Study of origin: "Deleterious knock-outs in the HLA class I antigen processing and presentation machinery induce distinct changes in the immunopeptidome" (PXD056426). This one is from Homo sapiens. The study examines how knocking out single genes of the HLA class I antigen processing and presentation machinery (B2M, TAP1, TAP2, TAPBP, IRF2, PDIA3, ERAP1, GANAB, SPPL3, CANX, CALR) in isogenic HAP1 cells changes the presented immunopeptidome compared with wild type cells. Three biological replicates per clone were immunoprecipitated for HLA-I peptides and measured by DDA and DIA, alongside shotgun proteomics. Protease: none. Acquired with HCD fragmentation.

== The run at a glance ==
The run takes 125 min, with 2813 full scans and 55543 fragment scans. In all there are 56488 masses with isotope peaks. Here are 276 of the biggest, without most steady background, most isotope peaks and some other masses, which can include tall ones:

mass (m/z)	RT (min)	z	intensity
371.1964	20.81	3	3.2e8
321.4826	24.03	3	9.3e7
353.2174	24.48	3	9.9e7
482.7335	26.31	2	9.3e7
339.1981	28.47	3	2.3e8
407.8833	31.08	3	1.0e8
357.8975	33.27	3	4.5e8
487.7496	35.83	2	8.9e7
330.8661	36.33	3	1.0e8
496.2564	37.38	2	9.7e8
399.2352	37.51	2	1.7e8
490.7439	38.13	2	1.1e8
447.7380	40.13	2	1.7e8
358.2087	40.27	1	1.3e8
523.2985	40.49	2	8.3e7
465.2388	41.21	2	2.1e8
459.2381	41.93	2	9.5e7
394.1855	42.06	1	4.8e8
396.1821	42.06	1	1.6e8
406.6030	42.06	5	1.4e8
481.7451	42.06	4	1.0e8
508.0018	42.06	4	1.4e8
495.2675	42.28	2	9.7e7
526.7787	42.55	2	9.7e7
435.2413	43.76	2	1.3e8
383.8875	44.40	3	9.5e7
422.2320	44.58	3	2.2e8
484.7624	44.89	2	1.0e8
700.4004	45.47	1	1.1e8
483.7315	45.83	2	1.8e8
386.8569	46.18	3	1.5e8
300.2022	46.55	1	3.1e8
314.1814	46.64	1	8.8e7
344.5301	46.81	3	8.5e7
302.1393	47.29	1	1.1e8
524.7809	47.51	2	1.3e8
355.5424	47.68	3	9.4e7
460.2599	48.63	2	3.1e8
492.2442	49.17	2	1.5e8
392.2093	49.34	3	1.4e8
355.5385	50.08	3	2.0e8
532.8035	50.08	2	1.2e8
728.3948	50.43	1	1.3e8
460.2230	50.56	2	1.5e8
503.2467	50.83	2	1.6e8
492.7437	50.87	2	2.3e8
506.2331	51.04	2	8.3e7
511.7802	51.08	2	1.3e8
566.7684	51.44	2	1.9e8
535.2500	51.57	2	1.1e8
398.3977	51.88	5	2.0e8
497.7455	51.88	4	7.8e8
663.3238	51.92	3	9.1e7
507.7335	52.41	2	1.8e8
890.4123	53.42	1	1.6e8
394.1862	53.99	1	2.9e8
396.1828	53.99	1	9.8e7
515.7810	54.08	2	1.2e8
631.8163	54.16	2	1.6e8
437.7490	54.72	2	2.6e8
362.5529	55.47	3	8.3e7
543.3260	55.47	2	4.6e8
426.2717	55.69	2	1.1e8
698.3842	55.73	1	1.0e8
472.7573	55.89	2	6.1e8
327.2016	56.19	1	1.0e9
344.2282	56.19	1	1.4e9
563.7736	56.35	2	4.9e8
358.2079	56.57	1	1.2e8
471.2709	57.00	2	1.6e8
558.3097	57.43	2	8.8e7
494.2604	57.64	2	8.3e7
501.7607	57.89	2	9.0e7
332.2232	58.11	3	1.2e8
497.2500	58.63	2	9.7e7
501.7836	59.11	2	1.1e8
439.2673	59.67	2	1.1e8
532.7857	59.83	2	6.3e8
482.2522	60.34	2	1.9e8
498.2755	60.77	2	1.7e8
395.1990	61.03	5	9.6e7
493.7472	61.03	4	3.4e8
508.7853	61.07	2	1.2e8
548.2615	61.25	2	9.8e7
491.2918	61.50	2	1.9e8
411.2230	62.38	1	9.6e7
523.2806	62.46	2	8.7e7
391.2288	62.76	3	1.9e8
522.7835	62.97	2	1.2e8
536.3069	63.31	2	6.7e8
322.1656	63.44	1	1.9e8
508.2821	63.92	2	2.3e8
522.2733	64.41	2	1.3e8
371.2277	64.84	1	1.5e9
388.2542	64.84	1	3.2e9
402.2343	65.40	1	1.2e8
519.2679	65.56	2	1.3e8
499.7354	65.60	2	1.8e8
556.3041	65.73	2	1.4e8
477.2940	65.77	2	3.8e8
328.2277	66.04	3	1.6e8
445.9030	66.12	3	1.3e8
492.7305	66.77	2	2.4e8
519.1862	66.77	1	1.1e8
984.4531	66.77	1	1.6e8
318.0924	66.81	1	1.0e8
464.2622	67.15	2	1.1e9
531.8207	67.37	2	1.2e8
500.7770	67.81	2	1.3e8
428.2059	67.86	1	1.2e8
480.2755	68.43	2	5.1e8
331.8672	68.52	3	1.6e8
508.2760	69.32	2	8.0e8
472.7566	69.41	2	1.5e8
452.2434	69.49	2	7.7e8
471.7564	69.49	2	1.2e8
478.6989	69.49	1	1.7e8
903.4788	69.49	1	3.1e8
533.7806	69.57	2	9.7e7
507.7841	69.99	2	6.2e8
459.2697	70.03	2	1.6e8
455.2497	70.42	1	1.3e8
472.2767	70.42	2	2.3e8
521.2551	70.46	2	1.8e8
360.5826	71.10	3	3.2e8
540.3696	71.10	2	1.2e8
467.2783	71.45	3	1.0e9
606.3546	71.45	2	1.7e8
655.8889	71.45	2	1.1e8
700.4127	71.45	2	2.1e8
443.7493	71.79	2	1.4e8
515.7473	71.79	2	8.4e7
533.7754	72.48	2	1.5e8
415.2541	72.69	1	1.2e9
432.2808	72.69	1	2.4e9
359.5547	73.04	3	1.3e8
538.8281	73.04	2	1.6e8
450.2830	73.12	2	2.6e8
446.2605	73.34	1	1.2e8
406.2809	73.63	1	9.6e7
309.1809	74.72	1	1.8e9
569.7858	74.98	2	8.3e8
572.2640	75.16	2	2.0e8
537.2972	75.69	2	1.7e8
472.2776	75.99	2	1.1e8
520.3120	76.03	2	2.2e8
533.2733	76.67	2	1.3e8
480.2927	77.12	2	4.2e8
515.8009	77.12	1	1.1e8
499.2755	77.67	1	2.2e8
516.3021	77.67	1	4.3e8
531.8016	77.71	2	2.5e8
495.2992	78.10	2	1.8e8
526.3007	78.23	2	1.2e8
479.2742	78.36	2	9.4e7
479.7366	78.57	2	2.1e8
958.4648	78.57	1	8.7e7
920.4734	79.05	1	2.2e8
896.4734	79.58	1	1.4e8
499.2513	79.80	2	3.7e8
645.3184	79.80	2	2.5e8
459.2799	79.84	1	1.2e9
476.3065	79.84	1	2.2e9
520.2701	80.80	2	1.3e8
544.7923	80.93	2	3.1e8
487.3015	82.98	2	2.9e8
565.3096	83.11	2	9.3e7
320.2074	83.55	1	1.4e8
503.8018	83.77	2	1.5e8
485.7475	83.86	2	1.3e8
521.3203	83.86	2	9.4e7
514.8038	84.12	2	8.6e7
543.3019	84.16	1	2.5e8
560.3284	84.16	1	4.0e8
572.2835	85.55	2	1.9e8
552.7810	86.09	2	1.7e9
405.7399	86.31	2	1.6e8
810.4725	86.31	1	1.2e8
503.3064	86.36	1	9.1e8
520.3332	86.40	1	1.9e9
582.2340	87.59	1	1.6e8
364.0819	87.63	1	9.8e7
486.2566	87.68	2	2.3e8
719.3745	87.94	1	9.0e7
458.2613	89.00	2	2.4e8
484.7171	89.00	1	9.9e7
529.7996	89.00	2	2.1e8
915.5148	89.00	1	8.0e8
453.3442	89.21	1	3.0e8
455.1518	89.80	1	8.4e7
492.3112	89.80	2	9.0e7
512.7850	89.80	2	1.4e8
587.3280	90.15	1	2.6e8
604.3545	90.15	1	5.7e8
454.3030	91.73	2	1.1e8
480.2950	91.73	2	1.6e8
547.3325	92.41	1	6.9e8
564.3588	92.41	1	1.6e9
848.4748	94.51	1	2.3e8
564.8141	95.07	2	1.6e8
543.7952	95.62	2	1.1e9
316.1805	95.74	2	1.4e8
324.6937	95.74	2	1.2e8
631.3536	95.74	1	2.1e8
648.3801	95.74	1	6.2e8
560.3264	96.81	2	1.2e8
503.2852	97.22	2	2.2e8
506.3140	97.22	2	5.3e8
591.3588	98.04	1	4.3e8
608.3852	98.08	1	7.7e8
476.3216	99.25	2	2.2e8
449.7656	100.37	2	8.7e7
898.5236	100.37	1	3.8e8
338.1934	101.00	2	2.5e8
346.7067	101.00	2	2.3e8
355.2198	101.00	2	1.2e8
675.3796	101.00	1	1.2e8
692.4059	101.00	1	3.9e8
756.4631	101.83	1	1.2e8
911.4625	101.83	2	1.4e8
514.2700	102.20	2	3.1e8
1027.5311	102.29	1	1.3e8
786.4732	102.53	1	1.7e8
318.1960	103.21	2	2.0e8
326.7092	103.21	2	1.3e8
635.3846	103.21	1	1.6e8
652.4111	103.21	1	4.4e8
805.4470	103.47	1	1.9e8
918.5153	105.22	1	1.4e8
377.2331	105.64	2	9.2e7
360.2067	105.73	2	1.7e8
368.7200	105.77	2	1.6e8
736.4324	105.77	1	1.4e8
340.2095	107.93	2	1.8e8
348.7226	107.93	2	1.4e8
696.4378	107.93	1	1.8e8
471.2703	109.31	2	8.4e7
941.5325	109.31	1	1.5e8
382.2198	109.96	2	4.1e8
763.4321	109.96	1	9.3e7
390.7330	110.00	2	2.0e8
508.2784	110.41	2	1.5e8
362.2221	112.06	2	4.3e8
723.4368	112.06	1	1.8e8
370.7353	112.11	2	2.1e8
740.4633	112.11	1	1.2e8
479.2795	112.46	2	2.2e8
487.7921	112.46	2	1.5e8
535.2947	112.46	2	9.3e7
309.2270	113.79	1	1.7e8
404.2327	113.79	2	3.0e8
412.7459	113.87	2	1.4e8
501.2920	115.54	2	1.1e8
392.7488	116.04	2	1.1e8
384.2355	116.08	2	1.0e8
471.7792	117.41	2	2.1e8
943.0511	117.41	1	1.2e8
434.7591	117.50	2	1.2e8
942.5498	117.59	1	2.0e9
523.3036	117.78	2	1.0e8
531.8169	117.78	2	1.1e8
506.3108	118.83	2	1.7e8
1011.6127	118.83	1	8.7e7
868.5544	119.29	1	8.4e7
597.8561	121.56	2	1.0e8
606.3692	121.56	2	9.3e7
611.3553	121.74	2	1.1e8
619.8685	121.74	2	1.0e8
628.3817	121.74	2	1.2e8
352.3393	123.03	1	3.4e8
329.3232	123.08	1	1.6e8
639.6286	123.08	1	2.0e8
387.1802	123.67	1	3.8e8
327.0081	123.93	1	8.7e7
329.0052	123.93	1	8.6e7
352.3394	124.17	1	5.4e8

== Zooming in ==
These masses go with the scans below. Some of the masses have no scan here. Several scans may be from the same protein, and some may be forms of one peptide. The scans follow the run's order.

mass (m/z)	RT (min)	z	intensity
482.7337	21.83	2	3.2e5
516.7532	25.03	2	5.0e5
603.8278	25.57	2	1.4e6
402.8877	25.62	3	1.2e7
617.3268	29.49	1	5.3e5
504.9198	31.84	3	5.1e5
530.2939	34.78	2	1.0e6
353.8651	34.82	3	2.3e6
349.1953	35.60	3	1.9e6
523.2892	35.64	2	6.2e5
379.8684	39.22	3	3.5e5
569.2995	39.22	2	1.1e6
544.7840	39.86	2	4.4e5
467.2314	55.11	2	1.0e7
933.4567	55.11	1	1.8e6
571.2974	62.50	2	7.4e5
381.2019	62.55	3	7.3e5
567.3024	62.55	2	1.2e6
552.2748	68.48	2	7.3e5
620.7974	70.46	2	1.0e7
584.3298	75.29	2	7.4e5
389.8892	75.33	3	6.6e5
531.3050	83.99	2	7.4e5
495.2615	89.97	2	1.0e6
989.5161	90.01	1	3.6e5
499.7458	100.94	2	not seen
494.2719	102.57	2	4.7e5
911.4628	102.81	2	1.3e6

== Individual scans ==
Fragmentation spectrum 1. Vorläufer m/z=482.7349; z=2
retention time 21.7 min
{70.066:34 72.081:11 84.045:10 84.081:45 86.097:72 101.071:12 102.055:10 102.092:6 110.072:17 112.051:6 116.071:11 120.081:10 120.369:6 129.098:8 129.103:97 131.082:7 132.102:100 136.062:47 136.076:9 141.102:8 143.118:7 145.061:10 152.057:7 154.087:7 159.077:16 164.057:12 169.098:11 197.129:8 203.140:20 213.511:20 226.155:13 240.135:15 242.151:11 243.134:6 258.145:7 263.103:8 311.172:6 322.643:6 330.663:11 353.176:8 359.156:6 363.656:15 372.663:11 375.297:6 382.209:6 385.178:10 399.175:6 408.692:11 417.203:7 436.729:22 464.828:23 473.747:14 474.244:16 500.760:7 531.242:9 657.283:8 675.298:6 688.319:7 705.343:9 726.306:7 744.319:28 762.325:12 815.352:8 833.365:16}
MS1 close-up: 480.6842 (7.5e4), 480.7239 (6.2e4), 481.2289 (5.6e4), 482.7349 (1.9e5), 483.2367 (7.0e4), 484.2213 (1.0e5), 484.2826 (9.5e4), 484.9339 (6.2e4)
Fragment assignments: 132.102 y1, 86.097 Imm-L/I, 84.081 Imm-K-NH3, 744.319 b8-H2O, 203.140 y2, 833.365 b9, 240.135 b2-H2O, 762.325 b8, 372.663 b8-H2O(2+), 84.045 Imm-E-H2O, 102.055 Imm-E, 531.242 b5, 657.283 b7-H2O, 815.352 b9-H2O, 258.145 b2, 675.298 b7
Possible identities:
1. KEEGSGSSAL (confident)
Source protein: Oxysterol-binding protein-related protein 5 (OSBPL5, Q9H0X9)

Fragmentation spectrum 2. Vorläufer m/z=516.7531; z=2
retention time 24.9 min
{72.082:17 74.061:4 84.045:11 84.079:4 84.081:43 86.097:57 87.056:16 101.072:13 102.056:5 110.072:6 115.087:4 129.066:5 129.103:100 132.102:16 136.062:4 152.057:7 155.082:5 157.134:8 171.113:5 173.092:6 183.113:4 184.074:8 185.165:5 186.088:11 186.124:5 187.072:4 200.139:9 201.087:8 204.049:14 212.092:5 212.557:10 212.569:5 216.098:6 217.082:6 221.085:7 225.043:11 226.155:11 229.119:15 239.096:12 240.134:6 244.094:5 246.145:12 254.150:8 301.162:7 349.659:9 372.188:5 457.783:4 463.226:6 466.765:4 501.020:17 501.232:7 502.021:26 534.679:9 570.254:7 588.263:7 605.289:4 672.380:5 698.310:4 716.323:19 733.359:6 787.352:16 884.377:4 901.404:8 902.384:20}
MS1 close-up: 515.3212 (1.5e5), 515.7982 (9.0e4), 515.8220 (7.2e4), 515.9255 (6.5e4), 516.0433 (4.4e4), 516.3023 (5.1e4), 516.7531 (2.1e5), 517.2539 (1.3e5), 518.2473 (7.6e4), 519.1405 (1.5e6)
Fragment assignments: 86.097 Imm-L/I, 84.081 Imm-K-NH3, 716.323 b6, 132.102 y1, 87.056 Imm-N, 229.119 y2-NH3, 101.072 Imm-Q, 246.145 y2, 84.045 Imm-E-H2O, 349.659 b6-H2O(2+), 901.404 b8, 588.263 b5, 501.232 b4, 570.254 b5-H2O, 240.134 b2-H2O, 102.056 Imm-E, 372.188 b3, 884.377 b8-NH3, 698.310 b6-H2O
Possible identities:
1. KENESQANL (confident)
Source protein: EF-hand calcium-binding domain-containing protein 7 (EFCAB7, A8K855)

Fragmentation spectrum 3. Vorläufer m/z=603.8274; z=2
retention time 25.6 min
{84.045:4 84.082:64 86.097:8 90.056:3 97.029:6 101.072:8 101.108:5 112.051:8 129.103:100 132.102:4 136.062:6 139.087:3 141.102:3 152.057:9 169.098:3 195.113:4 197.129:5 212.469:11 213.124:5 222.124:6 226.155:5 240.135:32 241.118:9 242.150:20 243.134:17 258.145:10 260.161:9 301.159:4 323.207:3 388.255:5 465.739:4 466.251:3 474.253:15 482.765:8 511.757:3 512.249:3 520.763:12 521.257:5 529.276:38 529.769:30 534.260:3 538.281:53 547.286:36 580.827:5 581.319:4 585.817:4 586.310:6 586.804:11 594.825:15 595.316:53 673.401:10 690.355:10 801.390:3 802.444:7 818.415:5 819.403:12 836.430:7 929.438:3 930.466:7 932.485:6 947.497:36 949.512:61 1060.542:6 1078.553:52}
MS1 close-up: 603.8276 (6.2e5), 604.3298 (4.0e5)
Fragment assignments: 84.082 Imm-K-NH3, 949.512 y7, 538.281 b8(2+), 595.316 precursor-NH3(2+), 1078.553 y8, 529.276 b8-H2O(2+), 947.497 b7, 240.135 b2-H2O, 529.769 b8-NH3(2+), 242.150 y2-H2O, 243.134 y2-NH3, 594.825 precursor-H2O(2+), 474.253 b7(2+), 819.403 b6, 690.355 b5, 258.145 b2, 673.401 y5, 260.161 y2, 241.118 b2-NH3, 86.097 Imm-L/I, 101.072 Imm-Q, 802.444 y6, 930.466 b7-NH3, 1060.542 y8-H2O, 932.485 y7-NH3, 101.108 a1, 388.255 y3, 132.102 y1, 84.045 Imm-E-H2O, 465.739 b7-NH3(2+), 534.260 b4, 801.390 b6-H2O, 466.251 y7-H2O(2+)
Possible identities:
1. KEFEREKQL (confident)
Source protein: Biogenesis of lysosome-related organelles complex 1 subunit 6 (BLOC1S6, Q9UL45)

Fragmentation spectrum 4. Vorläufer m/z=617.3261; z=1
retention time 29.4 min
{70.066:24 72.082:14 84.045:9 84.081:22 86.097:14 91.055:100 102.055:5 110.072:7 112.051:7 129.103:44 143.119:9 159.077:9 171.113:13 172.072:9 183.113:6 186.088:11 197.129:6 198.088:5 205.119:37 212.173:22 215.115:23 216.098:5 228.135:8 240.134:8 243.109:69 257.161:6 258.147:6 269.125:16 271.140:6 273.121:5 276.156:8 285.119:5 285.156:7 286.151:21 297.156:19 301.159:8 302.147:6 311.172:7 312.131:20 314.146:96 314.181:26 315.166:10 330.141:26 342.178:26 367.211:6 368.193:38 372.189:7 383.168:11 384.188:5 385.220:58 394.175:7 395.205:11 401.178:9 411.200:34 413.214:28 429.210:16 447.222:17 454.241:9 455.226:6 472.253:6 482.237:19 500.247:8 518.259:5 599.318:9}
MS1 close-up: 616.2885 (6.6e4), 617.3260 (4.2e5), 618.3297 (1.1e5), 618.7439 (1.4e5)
Fragment assignments: 243.109 int. AGGG, 385.220 a6, 205.119 y2, 413.214 b6, 342.178 b5, 314.181 a5, 482.237 b7-H2O, 447.222 y6, 429.210 y6-H2O, 72.082 Imm-V, 171.113 b2, 186.088 int. AGG, 395.205 b6-H2O, 315.166 y4-H2O, 172.072 int. GGG, 143.119 a2, 599.318 precursor-H2O, 500.247 b7, 228.135 b3, 276.156 y3, 372.189 y5-H2O, 285.156 b4, 258.147 y3-H2O, 472.253 a7, 257.161 a4, 273.121 int. GGAS, 198.088 int. GAS-H2O, 518.259 y7, 216.098 int. GAS
Possible identities:
1. VAGGGASV (confident)
Source protein: ATP-citrate synthase (ACLY, P53396)

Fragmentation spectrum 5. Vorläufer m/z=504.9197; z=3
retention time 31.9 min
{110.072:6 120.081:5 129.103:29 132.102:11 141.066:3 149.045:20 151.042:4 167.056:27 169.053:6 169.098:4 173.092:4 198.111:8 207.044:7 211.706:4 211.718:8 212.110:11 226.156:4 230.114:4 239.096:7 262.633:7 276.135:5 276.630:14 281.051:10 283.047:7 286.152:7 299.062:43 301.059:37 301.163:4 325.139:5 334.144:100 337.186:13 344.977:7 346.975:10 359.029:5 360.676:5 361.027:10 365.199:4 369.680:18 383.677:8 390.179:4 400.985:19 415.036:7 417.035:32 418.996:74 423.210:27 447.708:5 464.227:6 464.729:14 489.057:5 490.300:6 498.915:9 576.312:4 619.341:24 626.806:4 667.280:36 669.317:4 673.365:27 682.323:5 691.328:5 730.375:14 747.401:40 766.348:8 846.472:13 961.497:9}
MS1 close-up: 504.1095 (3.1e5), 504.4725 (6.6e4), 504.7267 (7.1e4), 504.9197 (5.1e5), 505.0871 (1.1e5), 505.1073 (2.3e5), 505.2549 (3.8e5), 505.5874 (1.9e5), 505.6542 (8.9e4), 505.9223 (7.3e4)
Fragment assignments: 334.144 b5(2+), 747.401 y6, 667.280 b5, 423.210 b3, 619.341 y5, 276.630 b4(2+), 730.375 y6-NH3, 846.472 y7, 132.102 y1, 212.110 b3(2+), 961.497 y8, 498.915 precursor-H2O(3+), 766.348 b6, 383.677 b6(2+), 286.152 b2, 490.300 y4, 110.072 Imm-H, 682.323 b11-H2O(2+), 691.328 b11(2+), 325.139 b5-H2O(2+), 447.708 b7(2+), 365.199 y6-H2O(2+)
Possible identities:
1. REHEDVQERTTL (confident)
Source protein: Colorectal mutant cancer protein (MCC, P23508)

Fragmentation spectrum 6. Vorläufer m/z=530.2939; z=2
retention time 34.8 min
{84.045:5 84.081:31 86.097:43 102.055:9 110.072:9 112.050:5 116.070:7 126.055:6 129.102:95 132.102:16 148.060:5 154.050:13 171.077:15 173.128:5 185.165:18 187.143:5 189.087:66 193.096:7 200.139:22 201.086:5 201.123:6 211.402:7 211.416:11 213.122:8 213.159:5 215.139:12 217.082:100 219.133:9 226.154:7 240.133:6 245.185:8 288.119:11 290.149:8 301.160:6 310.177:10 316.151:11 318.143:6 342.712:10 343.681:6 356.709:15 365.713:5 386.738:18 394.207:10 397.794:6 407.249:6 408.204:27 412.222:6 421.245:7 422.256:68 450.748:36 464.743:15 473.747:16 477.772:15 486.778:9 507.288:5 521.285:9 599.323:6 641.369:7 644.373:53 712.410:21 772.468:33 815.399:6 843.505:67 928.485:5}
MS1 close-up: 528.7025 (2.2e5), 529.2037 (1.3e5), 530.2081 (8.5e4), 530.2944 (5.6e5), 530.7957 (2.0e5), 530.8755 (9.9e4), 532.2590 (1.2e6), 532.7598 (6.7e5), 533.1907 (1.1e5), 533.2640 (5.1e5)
Fragment assignments: 217.082 b2, 422.256 y7(2+), 843.505 y7, 189.087 a2, 644.373 y5, 86.097 Imm-L/I, 772.468 y6, 84.081 Imm-K-NH3, 408.204 b7(2+), 200.139 int. AK, 386.738 y6(2+), 132.102 y1, 464.743 b8(2+), 477.772 y8-H2O(2+), 288.119 b3, 102.055 Imm-E, 521.285 precursor-H2O(2+), 486.778 y8(2+), 245.185 y2, 815.399 b7, 343.681 b6(2+), 928.485 b8, 201.086 int. EA, 84.045 Imm-E-H2O
Possible identities:
1. SEAKNRELL (confident)
Source protein: Serine/threonine-protein kinase MRCK beta (CDC42BPB, Q9Y5S2)

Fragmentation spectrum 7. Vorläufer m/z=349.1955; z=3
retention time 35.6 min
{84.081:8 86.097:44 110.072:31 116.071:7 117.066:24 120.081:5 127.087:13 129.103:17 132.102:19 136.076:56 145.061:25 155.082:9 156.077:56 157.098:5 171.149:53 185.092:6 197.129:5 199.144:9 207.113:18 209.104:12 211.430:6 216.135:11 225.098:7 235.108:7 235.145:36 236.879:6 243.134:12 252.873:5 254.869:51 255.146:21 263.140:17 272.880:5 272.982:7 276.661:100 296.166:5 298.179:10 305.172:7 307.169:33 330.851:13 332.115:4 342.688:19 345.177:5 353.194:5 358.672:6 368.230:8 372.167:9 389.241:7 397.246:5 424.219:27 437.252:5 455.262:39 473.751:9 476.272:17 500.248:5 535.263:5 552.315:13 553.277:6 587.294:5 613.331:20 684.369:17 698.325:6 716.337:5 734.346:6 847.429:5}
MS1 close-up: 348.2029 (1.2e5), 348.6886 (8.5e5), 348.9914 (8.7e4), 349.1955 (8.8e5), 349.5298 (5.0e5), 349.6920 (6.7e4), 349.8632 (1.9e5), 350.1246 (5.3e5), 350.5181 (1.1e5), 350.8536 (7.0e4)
Fragment assignments: 136.076 Imm-Y, 171.149 a2, 86.097 Imm-L/I, 307.169 y5(2+), 110.072 Imm-H, 424.219 y7(2+), 613.331 y5, 132.102 y1, 342.688 y6(2+), 476.272 y4, 684.369 y6, 243.134 y2-H2O, 199.144 b2, 473.751 y8(2+), 372.167 int. YAH, 84.081 Imm-K-NH3, 389.241 y3, 847.429 y7, 353.194 int. HSK, 345.177 int. SKE
Possible identities:
1. VVYAHSKEL (confident)
Source protein: Potassium voltage-gated channel subfamily KQT member 2 (KCNQ2, O43526) (or a close relative)

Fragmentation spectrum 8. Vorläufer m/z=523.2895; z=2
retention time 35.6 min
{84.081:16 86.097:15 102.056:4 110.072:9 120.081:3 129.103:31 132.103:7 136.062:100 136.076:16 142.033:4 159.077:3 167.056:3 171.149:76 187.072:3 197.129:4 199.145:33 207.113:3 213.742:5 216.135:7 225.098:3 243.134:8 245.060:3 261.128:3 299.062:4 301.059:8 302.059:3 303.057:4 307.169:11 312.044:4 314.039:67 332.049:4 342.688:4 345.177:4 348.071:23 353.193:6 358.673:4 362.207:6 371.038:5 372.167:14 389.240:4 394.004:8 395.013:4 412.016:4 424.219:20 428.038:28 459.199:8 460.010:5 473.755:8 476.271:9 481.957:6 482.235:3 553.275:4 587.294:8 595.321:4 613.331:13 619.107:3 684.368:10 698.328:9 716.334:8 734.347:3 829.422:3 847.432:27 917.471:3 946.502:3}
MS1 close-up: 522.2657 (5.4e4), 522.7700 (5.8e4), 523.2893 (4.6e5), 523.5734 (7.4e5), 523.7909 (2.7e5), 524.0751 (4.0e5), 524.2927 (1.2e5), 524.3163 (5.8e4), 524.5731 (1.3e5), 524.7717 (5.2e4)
Same neutral mass as scan 7, at another charge and at about the same time. Recurring here: scan 7's y4, y5, y5(2+), y6, y6(2+), y7, y7(2+) and y8(2+).
Fragment assignments: 171.149 a2, 199.145 b2, 847.432 y7, 424.219 y7(2+), 136.076 Imm-Y, 84.081 Imm-K-NH3, 86.097 Imm-L/I, 372.167 int. YAH, 613.331 y5, 307.169 y5(2+), 684.368 y6, 110.072 Imm-H, 476.271 y4, 243.134 y2-H2O, 459.199 int. YAHS, 473.755 y8(2+), 132.103 y1, 353.193 int. HSK, 362.207 b3, 342.688 y6(2+), 389.240 y3, 345.177 int. SKE, 102.056 Imm-E, 595.321 y5-H2O, 946.502 y8, 829.422 y7-H2O, 482.235 int. HSKE
Possible identities:
1. VVYAHSKEL (confident)
Source protein: Potassium voltage-gated channel subfamily KQT member 2 (KCNQ2, O43526) (or a close relative)

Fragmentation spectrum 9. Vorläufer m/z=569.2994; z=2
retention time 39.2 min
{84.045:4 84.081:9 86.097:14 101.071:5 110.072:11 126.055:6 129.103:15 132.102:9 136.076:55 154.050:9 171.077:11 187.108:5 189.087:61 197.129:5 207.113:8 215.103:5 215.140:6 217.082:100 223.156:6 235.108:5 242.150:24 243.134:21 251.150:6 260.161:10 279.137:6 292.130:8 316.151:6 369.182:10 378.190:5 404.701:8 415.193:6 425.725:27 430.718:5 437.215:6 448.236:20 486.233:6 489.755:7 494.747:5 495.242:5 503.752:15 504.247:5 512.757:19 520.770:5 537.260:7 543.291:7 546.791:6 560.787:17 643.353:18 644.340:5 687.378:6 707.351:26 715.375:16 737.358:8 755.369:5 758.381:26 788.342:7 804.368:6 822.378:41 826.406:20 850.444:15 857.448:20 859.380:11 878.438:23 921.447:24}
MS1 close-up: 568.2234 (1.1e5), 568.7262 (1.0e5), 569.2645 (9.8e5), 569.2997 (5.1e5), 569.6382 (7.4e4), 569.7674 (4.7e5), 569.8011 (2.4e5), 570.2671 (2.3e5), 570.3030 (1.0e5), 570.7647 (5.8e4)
Fragment assignments: 136.076 Imm-Y, 242.150 y2-H2O, 878.438 b7, 243.134 y2-NH3, 560.787 precursor-NH3(2+), 715.375 b6, 503.752 b8(2+), 850.444 a7, 86.097 Imm-L/I, 260.161 y2, 84.081 Imm-K-NH3, 132.102 y1, 543.291 b4, 687.378 a6, 415.193 b3, 101.071 Imm-Q, 430.718 b7-H2O(2+), 644.340 b5, 494.747 b8-H2O(2+), 495.242 b8-NH3(2+), 84.045 Imm-E-H2O
Possible identities:
1. REEKTAYQL (confident)
Source protein: Protocadherin Fat 4 (FAT4, Q6V0I7)

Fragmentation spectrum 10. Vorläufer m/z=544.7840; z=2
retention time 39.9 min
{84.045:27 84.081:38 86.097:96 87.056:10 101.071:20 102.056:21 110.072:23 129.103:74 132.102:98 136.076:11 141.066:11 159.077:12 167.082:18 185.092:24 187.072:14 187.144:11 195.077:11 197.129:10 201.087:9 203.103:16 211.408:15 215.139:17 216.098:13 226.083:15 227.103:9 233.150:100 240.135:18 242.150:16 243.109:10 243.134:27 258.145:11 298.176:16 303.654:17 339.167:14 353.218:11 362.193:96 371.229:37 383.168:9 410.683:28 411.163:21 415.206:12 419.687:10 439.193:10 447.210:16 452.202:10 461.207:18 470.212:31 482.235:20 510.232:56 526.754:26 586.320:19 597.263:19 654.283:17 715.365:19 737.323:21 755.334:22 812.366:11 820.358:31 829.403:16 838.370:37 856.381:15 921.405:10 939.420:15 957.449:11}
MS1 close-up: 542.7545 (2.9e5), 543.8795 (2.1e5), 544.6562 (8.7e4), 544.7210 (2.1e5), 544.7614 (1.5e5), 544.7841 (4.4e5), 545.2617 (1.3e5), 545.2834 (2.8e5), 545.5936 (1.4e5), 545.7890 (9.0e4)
Fragment assignments: 132.102 y1, 86.097 Imm-L/I, 84.081 Imm-K-NH3, 371.229 b3, 243.134 y2-NH3, 84.045 Imm-E-H2O, 102.056 Imm-E, 101.071 Imm-Q, 715.365 b6, 586.320 b5, 240.135 b2-H2O, 829.403 b7, 242.150 y2-H2O, 415.206 b7(2+), 353.218 b3-H2O, 258.145 b2, 87.056 Imm-N
Possible identities:
1. KELSQENQL (confident)
Source protein: Peroxisomal N(1)-acetyl-spermine/spermidine oxidase (PAOX, Q6QHF9)

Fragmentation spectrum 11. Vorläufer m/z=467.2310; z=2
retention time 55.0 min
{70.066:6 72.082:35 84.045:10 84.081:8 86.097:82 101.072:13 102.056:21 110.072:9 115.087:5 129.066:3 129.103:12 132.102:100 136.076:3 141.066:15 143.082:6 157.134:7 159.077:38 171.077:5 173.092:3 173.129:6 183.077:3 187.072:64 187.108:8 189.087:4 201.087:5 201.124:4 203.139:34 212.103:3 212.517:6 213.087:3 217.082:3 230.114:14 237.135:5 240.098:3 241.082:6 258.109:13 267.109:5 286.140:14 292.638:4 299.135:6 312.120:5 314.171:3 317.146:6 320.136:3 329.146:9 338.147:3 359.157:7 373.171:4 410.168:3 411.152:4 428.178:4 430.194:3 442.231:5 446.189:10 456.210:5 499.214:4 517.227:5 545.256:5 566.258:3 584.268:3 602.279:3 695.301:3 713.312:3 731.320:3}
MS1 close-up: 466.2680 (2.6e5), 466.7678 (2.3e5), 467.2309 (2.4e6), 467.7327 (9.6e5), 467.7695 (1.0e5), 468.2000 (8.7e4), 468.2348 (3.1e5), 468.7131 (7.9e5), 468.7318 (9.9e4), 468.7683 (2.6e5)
Fragment assignments: 132.102 y1, 86.097 Imm-L/I, 187.072 b2, 159.077 a2, 72.082 Imm-V, 203.139 y2, 102.056 Imm-E, 286.140 b3, 230.114 int. TQ, 258.109 int. QE, 101.072 Imm-Q, 446.189 int. STQE, 84.045 Imm-E-H2O, 329.146 int. QEA, 187.108 int. VS, 359.157 int. TQE, 299.135 int. STQ-H2O, 317.146 int. STQ, 171.077 int. ST-H2O, 201.087 int. EA, 442.231 y4-H2O, 456.210 b5-H2O, 373.171 b4, 189.087 int. ST, 173.092 int. EA-CO, 731.320 b7, 314.171 y3-H2O, 713.312 b7-H2O, 584.268 b6-H2O, 240.098 int. QE-H2O, 602.279 b6, 212.103 int. TQ-H2O, 430.194 int. TQEA, 183.077 int. EA-H2O
Possible identities:
1. GEVSTQEAL (confident)
Source protein: Abasic site processing protein HMCES (HMCES, Q96FZ2)

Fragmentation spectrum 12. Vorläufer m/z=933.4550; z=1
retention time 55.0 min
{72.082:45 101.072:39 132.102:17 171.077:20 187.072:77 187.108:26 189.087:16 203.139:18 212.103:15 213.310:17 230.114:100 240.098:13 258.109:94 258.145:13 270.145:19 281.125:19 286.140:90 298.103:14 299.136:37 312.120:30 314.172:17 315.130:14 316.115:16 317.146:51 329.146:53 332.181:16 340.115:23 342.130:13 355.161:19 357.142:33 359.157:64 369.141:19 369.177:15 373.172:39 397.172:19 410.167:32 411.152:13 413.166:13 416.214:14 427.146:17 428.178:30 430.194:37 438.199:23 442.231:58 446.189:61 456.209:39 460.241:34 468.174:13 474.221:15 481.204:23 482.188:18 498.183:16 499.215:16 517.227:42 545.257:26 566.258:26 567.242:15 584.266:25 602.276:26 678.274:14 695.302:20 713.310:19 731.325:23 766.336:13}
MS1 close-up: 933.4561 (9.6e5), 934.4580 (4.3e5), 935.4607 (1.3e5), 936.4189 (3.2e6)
Same neutral mass as scan 11, at another charge and at about the same time. The peaks in common include that scan's b2, b3, b4, b6, b7, y1 and y2.
Fragment assignments: 286.140 b3, 187.072 b2, 359.157 int. TQE, 446.189 int. STQE, 442.231 y4-H2O, 329.146 int. QEA, 317.146 int. STQ, 72.082 Imm-V, 373.172 b4, 101.072 Imm-Q, 456.209 b5-H2O, 299.136 int. STQ-H2O, 430.194 int. TQEA, 460.241 y4, 602.276 b6, 584.266 b6-H2O, 731.325 b7, 355.161 b4-H2O, 713.310 b7-H2O, 203.139 y2, 132.102 y1, 314.172 y3-H2O, 332.181 y3, 474.221 b5, 416.214 int. VSTQ, 258.145 a3
Possible identities:
1. GEVSTQEAL (confident)
Source protein: Abasic site processing protein HMCES (HMCES, Q96FZ2)

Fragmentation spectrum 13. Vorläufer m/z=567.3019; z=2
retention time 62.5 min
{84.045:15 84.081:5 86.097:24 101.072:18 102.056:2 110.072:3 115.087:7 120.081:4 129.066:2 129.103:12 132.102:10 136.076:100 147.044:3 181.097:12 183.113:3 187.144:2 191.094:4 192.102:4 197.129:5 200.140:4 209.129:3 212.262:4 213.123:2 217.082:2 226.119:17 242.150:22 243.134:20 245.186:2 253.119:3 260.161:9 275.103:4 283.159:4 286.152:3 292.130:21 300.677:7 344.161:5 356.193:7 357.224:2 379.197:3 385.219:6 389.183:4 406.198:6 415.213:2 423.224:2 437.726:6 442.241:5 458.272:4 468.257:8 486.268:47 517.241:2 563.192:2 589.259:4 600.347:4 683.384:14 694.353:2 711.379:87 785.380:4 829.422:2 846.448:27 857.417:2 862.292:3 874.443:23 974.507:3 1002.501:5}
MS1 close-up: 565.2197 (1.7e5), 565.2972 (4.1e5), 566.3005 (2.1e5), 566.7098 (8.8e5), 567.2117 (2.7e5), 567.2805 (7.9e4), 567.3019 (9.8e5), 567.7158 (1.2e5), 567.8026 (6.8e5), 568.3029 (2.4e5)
Fragment assignments: 136.076 Imm-Y, 711.379 b6, 486.268 b4, 846.448 a7, 86.097 Imm-L/I, 874.443 b7, 242.150 y2-H2O, 292.130 int. QY, 243.134 y2-NH3, 101.072 Imm-Q, 226.119 int. PQ, 84.045 Imm-E-H2O, 683.384 a6, 132.102 y1, 260.161 y2, 468.257 b4-H2O, 356.193 b6(2+), 437.726 b7(2+), 385.219 b3, 406.198 y3-NH3, 1002.501 b8, 458.272 a4, 389.183 int. PQY, 283.159 b5-H2O(2+), 286.152 b2, 974.507 a8, 517.241 int. PQYQ, 857.417 b7-NH3, 102.056 Imm-E, 423.224 y3, 694.353 b6-NH3, 357.224 a3
Possible identities:
1. REVTPQYQL (confident)
Source protein: Protocadherin Fat 4 (FAT4, Q6V0I7)

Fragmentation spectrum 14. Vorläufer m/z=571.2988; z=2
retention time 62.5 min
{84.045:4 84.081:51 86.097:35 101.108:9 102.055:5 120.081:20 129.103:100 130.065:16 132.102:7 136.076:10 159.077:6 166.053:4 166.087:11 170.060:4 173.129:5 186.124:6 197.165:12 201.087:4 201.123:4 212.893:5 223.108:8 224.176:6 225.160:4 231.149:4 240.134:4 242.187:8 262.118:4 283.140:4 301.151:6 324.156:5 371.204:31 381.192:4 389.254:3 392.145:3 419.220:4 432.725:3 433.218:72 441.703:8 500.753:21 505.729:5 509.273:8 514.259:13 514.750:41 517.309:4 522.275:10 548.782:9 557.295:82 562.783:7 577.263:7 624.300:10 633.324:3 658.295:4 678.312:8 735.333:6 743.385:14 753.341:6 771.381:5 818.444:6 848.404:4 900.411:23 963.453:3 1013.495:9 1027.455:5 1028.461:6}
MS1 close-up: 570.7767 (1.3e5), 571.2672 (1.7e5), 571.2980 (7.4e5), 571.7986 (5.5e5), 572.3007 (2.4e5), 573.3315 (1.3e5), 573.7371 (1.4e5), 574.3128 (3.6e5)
Fragment assignments: 84.081 Imm-K-NH3, 86.097 Imm-L/I, 900.411 y8, 120.081 Imm-F, 166.087 y1, 624.300 y6, 1013.495 y9, 101.108 a1, 242.187 b2, 509.273 y5, 441.703 y8-H2O(2+), 223.108 y2, 562.783 precursor-NH3(2+), 818.444 b7, 735.333 y7-H2O, 301.151 int. DGK, 224.176 b2-H2O, 753.341 y7, 324.156 y3, 102.055 Imm-E, 225.160 b2-NH3, 84.045 Imm-E-H2O, 392.145 int. FED, 633.324 b5, 389.254 b3
Possible identities:
1. KLFEDGKTGF (confident)
Source protein: Probable ATP-dependent RNA helicase DDX52 (DDX52, Q9Y2R4)

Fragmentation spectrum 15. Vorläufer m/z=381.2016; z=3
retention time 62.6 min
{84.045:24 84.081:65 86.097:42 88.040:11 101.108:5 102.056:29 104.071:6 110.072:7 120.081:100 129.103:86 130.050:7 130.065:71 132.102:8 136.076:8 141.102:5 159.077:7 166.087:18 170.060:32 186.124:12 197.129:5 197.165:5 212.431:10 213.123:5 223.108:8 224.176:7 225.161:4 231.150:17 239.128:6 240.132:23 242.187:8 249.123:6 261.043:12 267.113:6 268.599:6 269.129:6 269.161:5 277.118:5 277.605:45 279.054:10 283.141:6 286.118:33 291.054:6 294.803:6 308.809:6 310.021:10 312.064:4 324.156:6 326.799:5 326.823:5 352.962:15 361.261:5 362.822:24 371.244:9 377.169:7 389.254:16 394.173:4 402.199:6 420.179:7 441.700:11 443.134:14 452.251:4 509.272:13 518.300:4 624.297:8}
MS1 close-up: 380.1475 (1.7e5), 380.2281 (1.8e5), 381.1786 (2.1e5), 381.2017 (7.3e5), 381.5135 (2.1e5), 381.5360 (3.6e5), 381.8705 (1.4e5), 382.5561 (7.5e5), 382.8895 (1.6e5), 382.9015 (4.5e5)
Same neutral mass as scan 14, in a different charge state and at about the same time. Recurring here: scan 14's b2, b3, y1, y2, y3, y5 and y6.
Fragment assignments: 120.081 Imm-F, 84.081 Imm-K-NH3, 86.097 Imm-L/I, 102.056 Imm-E, 84.045 Imm-E-H2O, 166.087 y1, 389.254 b3, 509.272 y5, 186.124 b3-H2O(2+), 441.700 y8-H2O(2+), 88.040 Imm-D, 371.244 b3-H2O, 242.187 b2, 223.108 y2, 624.297 y6, 224.176 b2-H2O, 402.199 int. DGKT, 324.156 y3, 101.108 a1, 361.261 a3, 518.300 b4, 225.161 b2-NH3, 452.251 y4
Possible identities:
1. KLFEDGKTGF (confident)
Source protein: Probable ATP-dependent RNA helicase DDX52 (DDX52, Q9Y2R4)

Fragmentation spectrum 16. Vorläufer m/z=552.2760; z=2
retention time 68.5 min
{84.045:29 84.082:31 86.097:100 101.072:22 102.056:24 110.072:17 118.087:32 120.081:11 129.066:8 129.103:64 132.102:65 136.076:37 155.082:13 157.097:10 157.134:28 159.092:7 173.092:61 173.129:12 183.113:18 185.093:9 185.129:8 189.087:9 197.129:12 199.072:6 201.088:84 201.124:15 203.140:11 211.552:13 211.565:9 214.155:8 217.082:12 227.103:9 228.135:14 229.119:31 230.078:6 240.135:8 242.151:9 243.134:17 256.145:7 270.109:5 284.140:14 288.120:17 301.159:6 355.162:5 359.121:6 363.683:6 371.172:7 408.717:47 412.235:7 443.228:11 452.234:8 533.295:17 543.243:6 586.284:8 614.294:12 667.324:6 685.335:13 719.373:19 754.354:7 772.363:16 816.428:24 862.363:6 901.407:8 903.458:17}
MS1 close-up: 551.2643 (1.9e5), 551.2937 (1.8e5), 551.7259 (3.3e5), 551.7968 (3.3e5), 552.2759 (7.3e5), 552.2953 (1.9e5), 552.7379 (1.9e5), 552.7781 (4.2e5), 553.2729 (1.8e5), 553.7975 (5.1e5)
Fragment assignments: 86.097 Imm-L/I, 201.088 b2, 132.102 y1, 173.092 a2, 408.717 y7(2+), 84.082 Imm-K-NH3, 84.045 Imm-E-H2O, 816.428 y7, 102.056 Imm-E, 719.373 y6, 288.120 b3, 533.295 y5, 903.458 y8, 284.140 int. PW, 685.335 int. PWKDSA, 217.082 int. ES, 614.294 int. PWKDS, 203.140 y2, 443.228 y8-H2O(2+), 157.097 int. SP-CO, 189.087 int. ES-CO, 185.093 int. SP, 452.234 y8(2+), 185.129 y2-H2O, 901.407 b8, 412.235 int. PWK, 159.092 Imm-W, 256.145 int. PW-CO, 371.172 int. SPW, 199.072 int. ES-H2O, 270.109 b3-H2O
Possible identities:
1. AESPWKDSAL (fairly confident)
Source protein: Pentatricopeptide repeat-containing protein 1, mitochondrial (PTCD1, O75127)

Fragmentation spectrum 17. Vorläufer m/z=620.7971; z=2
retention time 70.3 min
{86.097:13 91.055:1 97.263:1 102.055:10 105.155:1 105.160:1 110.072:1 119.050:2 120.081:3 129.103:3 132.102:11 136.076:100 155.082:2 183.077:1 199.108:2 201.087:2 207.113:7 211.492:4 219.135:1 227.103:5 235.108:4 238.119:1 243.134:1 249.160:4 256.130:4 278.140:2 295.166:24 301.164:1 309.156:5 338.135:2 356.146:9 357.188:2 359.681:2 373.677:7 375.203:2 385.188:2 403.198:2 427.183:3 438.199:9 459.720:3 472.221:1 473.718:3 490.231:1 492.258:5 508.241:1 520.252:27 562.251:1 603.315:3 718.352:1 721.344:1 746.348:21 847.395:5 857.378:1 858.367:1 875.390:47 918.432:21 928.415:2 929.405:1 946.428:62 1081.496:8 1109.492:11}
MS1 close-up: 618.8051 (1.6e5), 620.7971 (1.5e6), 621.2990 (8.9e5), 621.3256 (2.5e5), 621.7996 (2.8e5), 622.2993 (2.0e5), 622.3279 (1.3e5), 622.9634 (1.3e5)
Fragment assignments: 136.076 Imm-Y, 946.428 b8, 875.390 b7, 520.252 b4, 295.166 y2, 746.348 b6, 918.432 a8, 86.097 Imm-L/I, 1109.492 b9, 132.102 y1, 102.055 Imm-E, 356.146 int. PEE, 438.199 b7(2+), 1081.496 a9, 373.677 b6(2+), 207.113 int. AY-CO, 847.395 a7, 227.103 int. PE, 492.258 a4, 309.156 b5(2+), 235.108 int. AY, 427.183 int. PEEA, 473.718 b8(2+), 357.188 b3, 201.087 int. EA, 338.135 int. PEE-H2O, 199.108 int. PE-CO, 928.415 b8-H2O, 858.367 b7-NH3, 718.352 a6, 929.405 b8-NH3, 721.344 y6, 857.378 b7-H2O, 183.077 int. EA-H2O
Possible identities:
1. REAYPEEAYI (confident)
Source protein: ATP-citrate synthase (ACLY, P53396)

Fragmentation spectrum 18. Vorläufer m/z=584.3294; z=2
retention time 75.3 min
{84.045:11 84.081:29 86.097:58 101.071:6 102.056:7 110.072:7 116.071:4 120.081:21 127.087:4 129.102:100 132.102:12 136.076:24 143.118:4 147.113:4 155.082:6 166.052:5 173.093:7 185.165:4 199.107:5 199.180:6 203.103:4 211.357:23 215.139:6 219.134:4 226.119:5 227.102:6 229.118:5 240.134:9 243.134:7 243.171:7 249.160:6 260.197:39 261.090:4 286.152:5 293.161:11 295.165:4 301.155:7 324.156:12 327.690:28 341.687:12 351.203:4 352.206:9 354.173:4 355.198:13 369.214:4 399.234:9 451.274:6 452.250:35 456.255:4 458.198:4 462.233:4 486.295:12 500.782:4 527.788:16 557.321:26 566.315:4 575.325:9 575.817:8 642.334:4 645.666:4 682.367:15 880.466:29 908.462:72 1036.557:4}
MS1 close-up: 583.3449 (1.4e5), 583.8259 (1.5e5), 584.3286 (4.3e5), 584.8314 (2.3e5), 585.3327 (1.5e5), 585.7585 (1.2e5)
Fragment assignments: 908.462 b7, 86.097 Imm-L/I, 260.197 y2, 452.250 int. PPEK, 84.081 Imm-K-NH3, 880.466 a7, 682.367 b5, 355.198 int. PEK, 324.156 int. PPE, 132.102 y1, 486.295 y4, 341.687 b5(2+), 293.161 b4(2+), 84.045 Imm-E-H2O, 575.325 precursor-H2O(2+), 399.234 b3, 575.817 precursor-NH3(2+), 243.171 y2-NH3, 102.056 Imm-E, 286.152 b2, 566.315 y5-NH3, 1036.557 b8
Possible identities:
1. RELWPPEKL (confident)
Source protein: Protein PET100 homolog, mitochondrial (PET100, P0DJ07)

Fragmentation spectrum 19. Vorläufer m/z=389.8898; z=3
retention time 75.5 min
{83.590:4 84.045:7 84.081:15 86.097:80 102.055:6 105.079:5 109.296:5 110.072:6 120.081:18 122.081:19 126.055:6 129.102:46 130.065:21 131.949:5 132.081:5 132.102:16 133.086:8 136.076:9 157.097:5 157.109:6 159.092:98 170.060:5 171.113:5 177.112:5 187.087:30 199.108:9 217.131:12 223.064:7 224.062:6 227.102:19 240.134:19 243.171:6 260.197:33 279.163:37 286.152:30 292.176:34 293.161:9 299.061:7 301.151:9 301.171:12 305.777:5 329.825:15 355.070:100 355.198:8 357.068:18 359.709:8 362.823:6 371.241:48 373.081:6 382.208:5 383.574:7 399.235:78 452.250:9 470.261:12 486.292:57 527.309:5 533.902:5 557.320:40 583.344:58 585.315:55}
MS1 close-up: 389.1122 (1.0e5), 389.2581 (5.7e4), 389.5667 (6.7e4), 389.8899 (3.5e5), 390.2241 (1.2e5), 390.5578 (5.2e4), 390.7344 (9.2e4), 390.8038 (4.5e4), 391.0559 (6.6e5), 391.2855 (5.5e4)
The same neutral mass as scan 18, in a different charge state and at about the same time. Shared peaks include scan 18's b2, b3, b4(2+), y1, y2 and y4.
Fragment assignments: 159.092 Imm-W, 86.097 Imm-L/I, 399.235 b3, 583.344 y5, 486.292 y4, 585.315 b4, 371.241 a3, 557.320 a4, 292.176 y5(2+), 260.197 y2, 286.152 b2, 227.102 int. PE, 132.102 y1, 84.081 Imm-K-NH3, 293.161 b4(2+), 199.108 int. PE-CO, 452.250 int. PPEK, 355.198 int. PEK, 84.045 Imm-E-H2O, 243.171 y2-NH3, 102.055 Imm-E, 382.208 b3-NH3
Possible identities:
1. RELWPPEKL (confident)
Source protein: Protein PET100 homolog, mitochondrial (PET100, P0DJ07)

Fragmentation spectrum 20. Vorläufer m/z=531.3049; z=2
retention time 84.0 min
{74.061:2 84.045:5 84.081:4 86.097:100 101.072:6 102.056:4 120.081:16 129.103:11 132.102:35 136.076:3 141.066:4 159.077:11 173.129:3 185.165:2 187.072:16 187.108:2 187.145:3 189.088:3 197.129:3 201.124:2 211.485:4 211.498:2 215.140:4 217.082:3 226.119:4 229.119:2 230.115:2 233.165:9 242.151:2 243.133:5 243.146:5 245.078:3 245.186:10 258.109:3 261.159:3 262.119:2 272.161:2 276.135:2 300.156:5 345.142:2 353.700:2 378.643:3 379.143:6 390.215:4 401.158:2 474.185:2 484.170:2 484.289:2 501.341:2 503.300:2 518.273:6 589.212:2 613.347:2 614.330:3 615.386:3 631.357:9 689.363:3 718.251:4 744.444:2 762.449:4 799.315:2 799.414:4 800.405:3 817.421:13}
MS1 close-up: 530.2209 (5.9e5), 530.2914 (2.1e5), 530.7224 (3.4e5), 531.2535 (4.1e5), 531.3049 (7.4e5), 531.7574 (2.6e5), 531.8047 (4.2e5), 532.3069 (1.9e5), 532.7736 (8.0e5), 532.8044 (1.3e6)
Fragment assignments: 86.097 Imm-L/I, 132.102 y1, 187.072 b2, 120.081 Imm-F, 817.421 b7, 159.077 a2, 245.186 y2, 233.165 int. IF-CO, 518.273 int. FNKQ, 101.072 Imm-Q, 300.156 b3, 243.146 int. NK, 84.045 Imm-E-H2O, 243.133 int. EI, 84.081 Imm-K-NH3, 102.056 Imm-E, 762.449 y6, 799.414 b7-H2O, 215.140 int. EI-CO, 390.215 int. FNK, 261.159 int. IF, 689.363 b6, 615.386 y5, 242.151 int. QI, 262.119 int. FN, 501.341 y4, 503.300 int. IFNK, 484.289 int. NKQI, 272.161 a3
Possible identities:
1. GEIFNKQIL (confident)
Source protein: Protocadherin Fat 4 (FAT4, Q6V0I7)

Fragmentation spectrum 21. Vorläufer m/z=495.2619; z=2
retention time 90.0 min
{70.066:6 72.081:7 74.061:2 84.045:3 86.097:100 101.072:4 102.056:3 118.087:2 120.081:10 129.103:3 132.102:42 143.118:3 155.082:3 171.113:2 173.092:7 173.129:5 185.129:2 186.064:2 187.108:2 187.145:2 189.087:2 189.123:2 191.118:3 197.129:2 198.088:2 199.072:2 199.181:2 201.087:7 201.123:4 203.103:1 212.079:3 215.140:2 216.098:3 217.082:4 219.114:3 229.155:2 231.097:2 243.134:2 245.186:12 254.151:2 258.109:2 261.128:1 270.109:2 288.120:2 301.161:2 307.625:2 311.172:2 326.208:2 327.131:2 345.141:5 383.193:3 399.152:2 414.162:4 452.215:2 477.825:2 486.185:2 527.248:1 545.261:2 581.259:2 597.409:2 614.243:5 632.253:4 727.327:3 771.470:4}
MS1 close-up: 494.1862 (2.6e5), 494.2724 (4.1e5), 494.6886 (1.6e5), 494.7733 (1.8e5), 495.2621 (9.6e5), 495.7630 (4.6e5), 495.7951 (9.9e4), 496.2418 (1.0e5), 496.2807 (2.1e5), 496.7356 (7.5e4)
Fragment assignments: 86.097 Imm-L/I, 132.102 y1, 245.186 y2, 173.092 a2, 201.087 b2, 614.243 b6-H2O, 345.141 int. SEQ, 173.129 int. SL-CO, 217.082 int. ES, 632.253 b6, 201.123 int. SL, 101.072 Imm-Q, 84.045 Imm-E-H2O, 727.327 b7-H2O, 102.056 Imm-E, 216.098 int. QS, 198.088 int. QS-H2O, 399.152 b4-H2O, 327.131 int. SEQ-H2O, 270.109 b3-H2O, 199.072 int. ES-H2O, 258.109 int. EQ, 288.120 b3, 189.087 int. ES-CO
Possible identities:
1. AESEQSLIL (fairly confident)
Source protein: Colorectal mutant cancer protein (MCC, P23508)

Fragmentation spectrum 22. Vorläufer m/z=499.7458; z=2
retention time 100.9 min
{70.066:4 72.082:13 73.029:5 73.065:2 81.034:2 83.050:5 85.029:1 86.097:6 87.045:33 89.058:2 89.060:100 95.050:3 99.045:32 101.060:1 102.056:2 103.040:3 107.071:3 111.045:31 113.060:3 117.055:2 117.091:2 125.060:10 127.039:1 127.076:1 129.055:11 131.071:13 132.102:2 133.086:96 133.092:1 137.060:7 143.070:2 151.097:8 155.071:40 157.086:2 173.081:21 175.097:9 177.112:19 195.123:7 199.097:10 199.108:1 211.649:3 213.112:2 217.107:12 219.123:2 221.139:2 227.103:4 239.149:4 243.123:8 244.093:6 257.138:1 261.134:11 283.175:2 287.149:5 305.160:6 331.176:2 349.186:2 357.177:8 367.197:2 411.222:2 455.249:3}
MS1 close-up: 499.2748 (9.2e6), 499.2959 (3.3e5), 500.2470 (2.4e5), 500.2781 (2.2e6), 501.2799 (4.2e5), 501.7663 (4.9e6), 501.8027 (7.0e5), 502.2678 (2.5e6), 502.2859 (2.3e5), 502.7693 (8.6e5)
Fragment assignments: none made
Possible identities: unassigned

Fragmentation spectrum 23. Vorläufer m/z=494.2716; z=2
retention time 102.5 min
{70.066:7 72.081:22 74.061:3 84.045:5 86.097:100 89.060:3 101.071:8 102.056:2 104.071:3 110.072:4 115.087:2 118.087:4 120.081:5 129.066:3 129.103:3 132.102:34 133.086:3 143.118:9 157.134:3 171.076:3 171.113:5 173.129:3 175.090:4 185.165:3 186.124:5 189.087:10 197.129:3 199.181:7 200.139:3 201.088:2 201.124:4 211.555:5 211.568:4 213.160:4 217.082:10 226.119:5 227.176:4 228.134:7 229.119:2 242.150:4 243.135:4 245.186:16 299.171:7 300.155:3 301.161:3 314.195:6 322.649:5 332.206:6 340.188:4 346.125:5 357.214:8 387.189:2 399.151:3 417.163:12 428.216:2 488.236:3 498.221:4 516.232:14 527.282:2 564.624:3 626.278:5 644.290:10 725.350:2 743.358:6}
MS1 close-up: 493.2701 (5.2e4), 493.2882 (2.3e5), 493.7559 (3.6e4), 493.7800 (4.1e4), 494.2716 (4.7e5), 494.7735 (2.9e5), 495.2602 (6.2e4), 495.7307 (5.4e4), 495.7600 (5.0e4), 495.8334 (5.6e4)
Fragment assignments: 86.097 Imm-L/I, 132.102 y1, 72.081 Imm-V, 245.186 y2, 516.232 b5, 417.163 b4, 644.290 b6, 217.082 b2, 189.087 a2, 143.118 int. AV-CO, 101.071 Imm-Q, 299.171 int. AVQ, 228.134 int. VQ, 743.358 b7, 346.125 b3, 171.113 int. AV, 84.045 Imm-E-H2O, 626.278 b6-H2O, 227.176 y2-H2O, 498.221 b5-H2O, 213.160 int. VL, 488.236 a5, 185.165 int. VL-CO, 300.155 int. EAV, 200.139 int. VQ-CO, 399.151 b4-H2O, 725.350 b7-H2O, 428.216 int. EAVQ, 102.056 Imm-E, 201.088 int. EA
Possible identities:
1. SEEAVQVLL (tentative)
2. SEEAVQVLI (tentative)
Mass alone cannot separate the I and L versions.
Source protein: Serine/threonine-protein phosphatase 6 regulatory ankyrin repeat subunit A (ANKRD28, O15084) (or a close relative)

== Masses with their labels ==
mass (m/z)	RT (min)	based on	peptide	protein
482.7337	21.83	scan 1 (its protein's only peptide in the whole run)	KEEGSGSSAL	OSBPL5 (rests on one peptide)
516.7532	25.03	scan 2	KENESQANL	EFCAB7
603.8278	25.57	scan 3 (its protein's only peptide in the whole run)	KEFEREKQL	BLOC1S6 (rests on one peptide)
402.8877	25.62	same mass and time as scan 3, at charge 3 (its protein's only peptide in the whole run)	KEFEREKQL	BLOC1S6 (rests on one peptide)
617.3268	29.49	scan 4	VAGGGASV	ACLY
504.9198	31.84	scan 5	REHEDVQERTTL	MCC
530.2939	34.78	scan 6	SEAKNRELL	CDC42BPB
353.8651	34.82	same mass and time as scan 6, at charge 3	SEAKNRELL	CDC42BPB
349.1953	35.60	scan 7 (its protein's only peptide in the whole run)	VVYAHSKEL	KCNQ2 (or a close relative) (rests on one peptide)
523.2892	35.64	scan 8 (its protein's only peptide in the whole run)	VVYAHSKEL	KCNQ2 (or a close relative) (rests on one peptide)
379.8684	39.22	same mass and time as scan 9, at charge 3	REEKTAYQL	FAT4
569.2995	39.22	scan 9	REEKTAYQL	FAT4
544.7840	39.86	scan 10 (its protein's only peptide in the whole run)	KELSQENQL	PAOX (rests on one peptide)
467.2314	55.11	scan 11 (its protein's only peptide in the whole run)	GEVSTQEAL	HMCES (rests on one peptide)
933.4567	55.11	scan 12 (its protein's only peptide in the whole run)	GEVSTQEAL	HMCES (rests on one peptide)
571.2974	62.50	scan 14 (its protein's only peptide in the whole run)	KLFEDGKTGF	DDX52 (rests on one peptide)
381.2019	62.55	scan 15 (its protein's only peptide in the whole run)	KLFEDGKTGF	DDX52 (rests on one peptide)
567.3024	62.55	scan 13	REVTPQYQL	FAT4
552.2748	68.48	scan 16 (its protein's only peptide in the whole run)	AESPWKDSAL	PTCD1 (rests on one peptide)
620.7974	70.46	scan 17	REAYPEEAYI	ACLY
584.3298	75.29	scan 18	RELWPPEKL	PET100
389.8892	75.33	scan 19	RELWPPEKL	PET100
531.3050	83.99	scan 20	GEIFNKQIL	FAT4
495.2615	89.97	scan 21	AESEQSLIL	MCC
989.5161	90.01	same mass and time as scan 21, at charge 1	AESEQSLIL	MCC
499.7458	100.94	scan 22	unlabelled	-
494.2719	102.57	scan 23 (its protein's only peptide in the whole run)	SEEAVQVLL (I or L uncertain)	ANKRD28 (or a close relative) (rests on one peptide)
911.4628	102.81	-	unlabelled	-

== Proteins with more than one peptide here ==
- Scans 4 and 17: 2 peptides of ATP-citrate synthase (ACLY, P53396). These scans cover residues 244-253 and 279-286 of its 1101 residues.
- Scans 5 and 21: 2 peptides of Colorectal mutant cancer protein (MCC, P23508). These scans cover residues 65-76 and 466-474 of its 829 residues.
- Scans 9, 13 and 20: 3 peptides of Protocadherin Fat 4 (FAT4, Q6V0I7). These scans cover residues 210-218, 753-761 and 2925-2933 of its 4981 residues.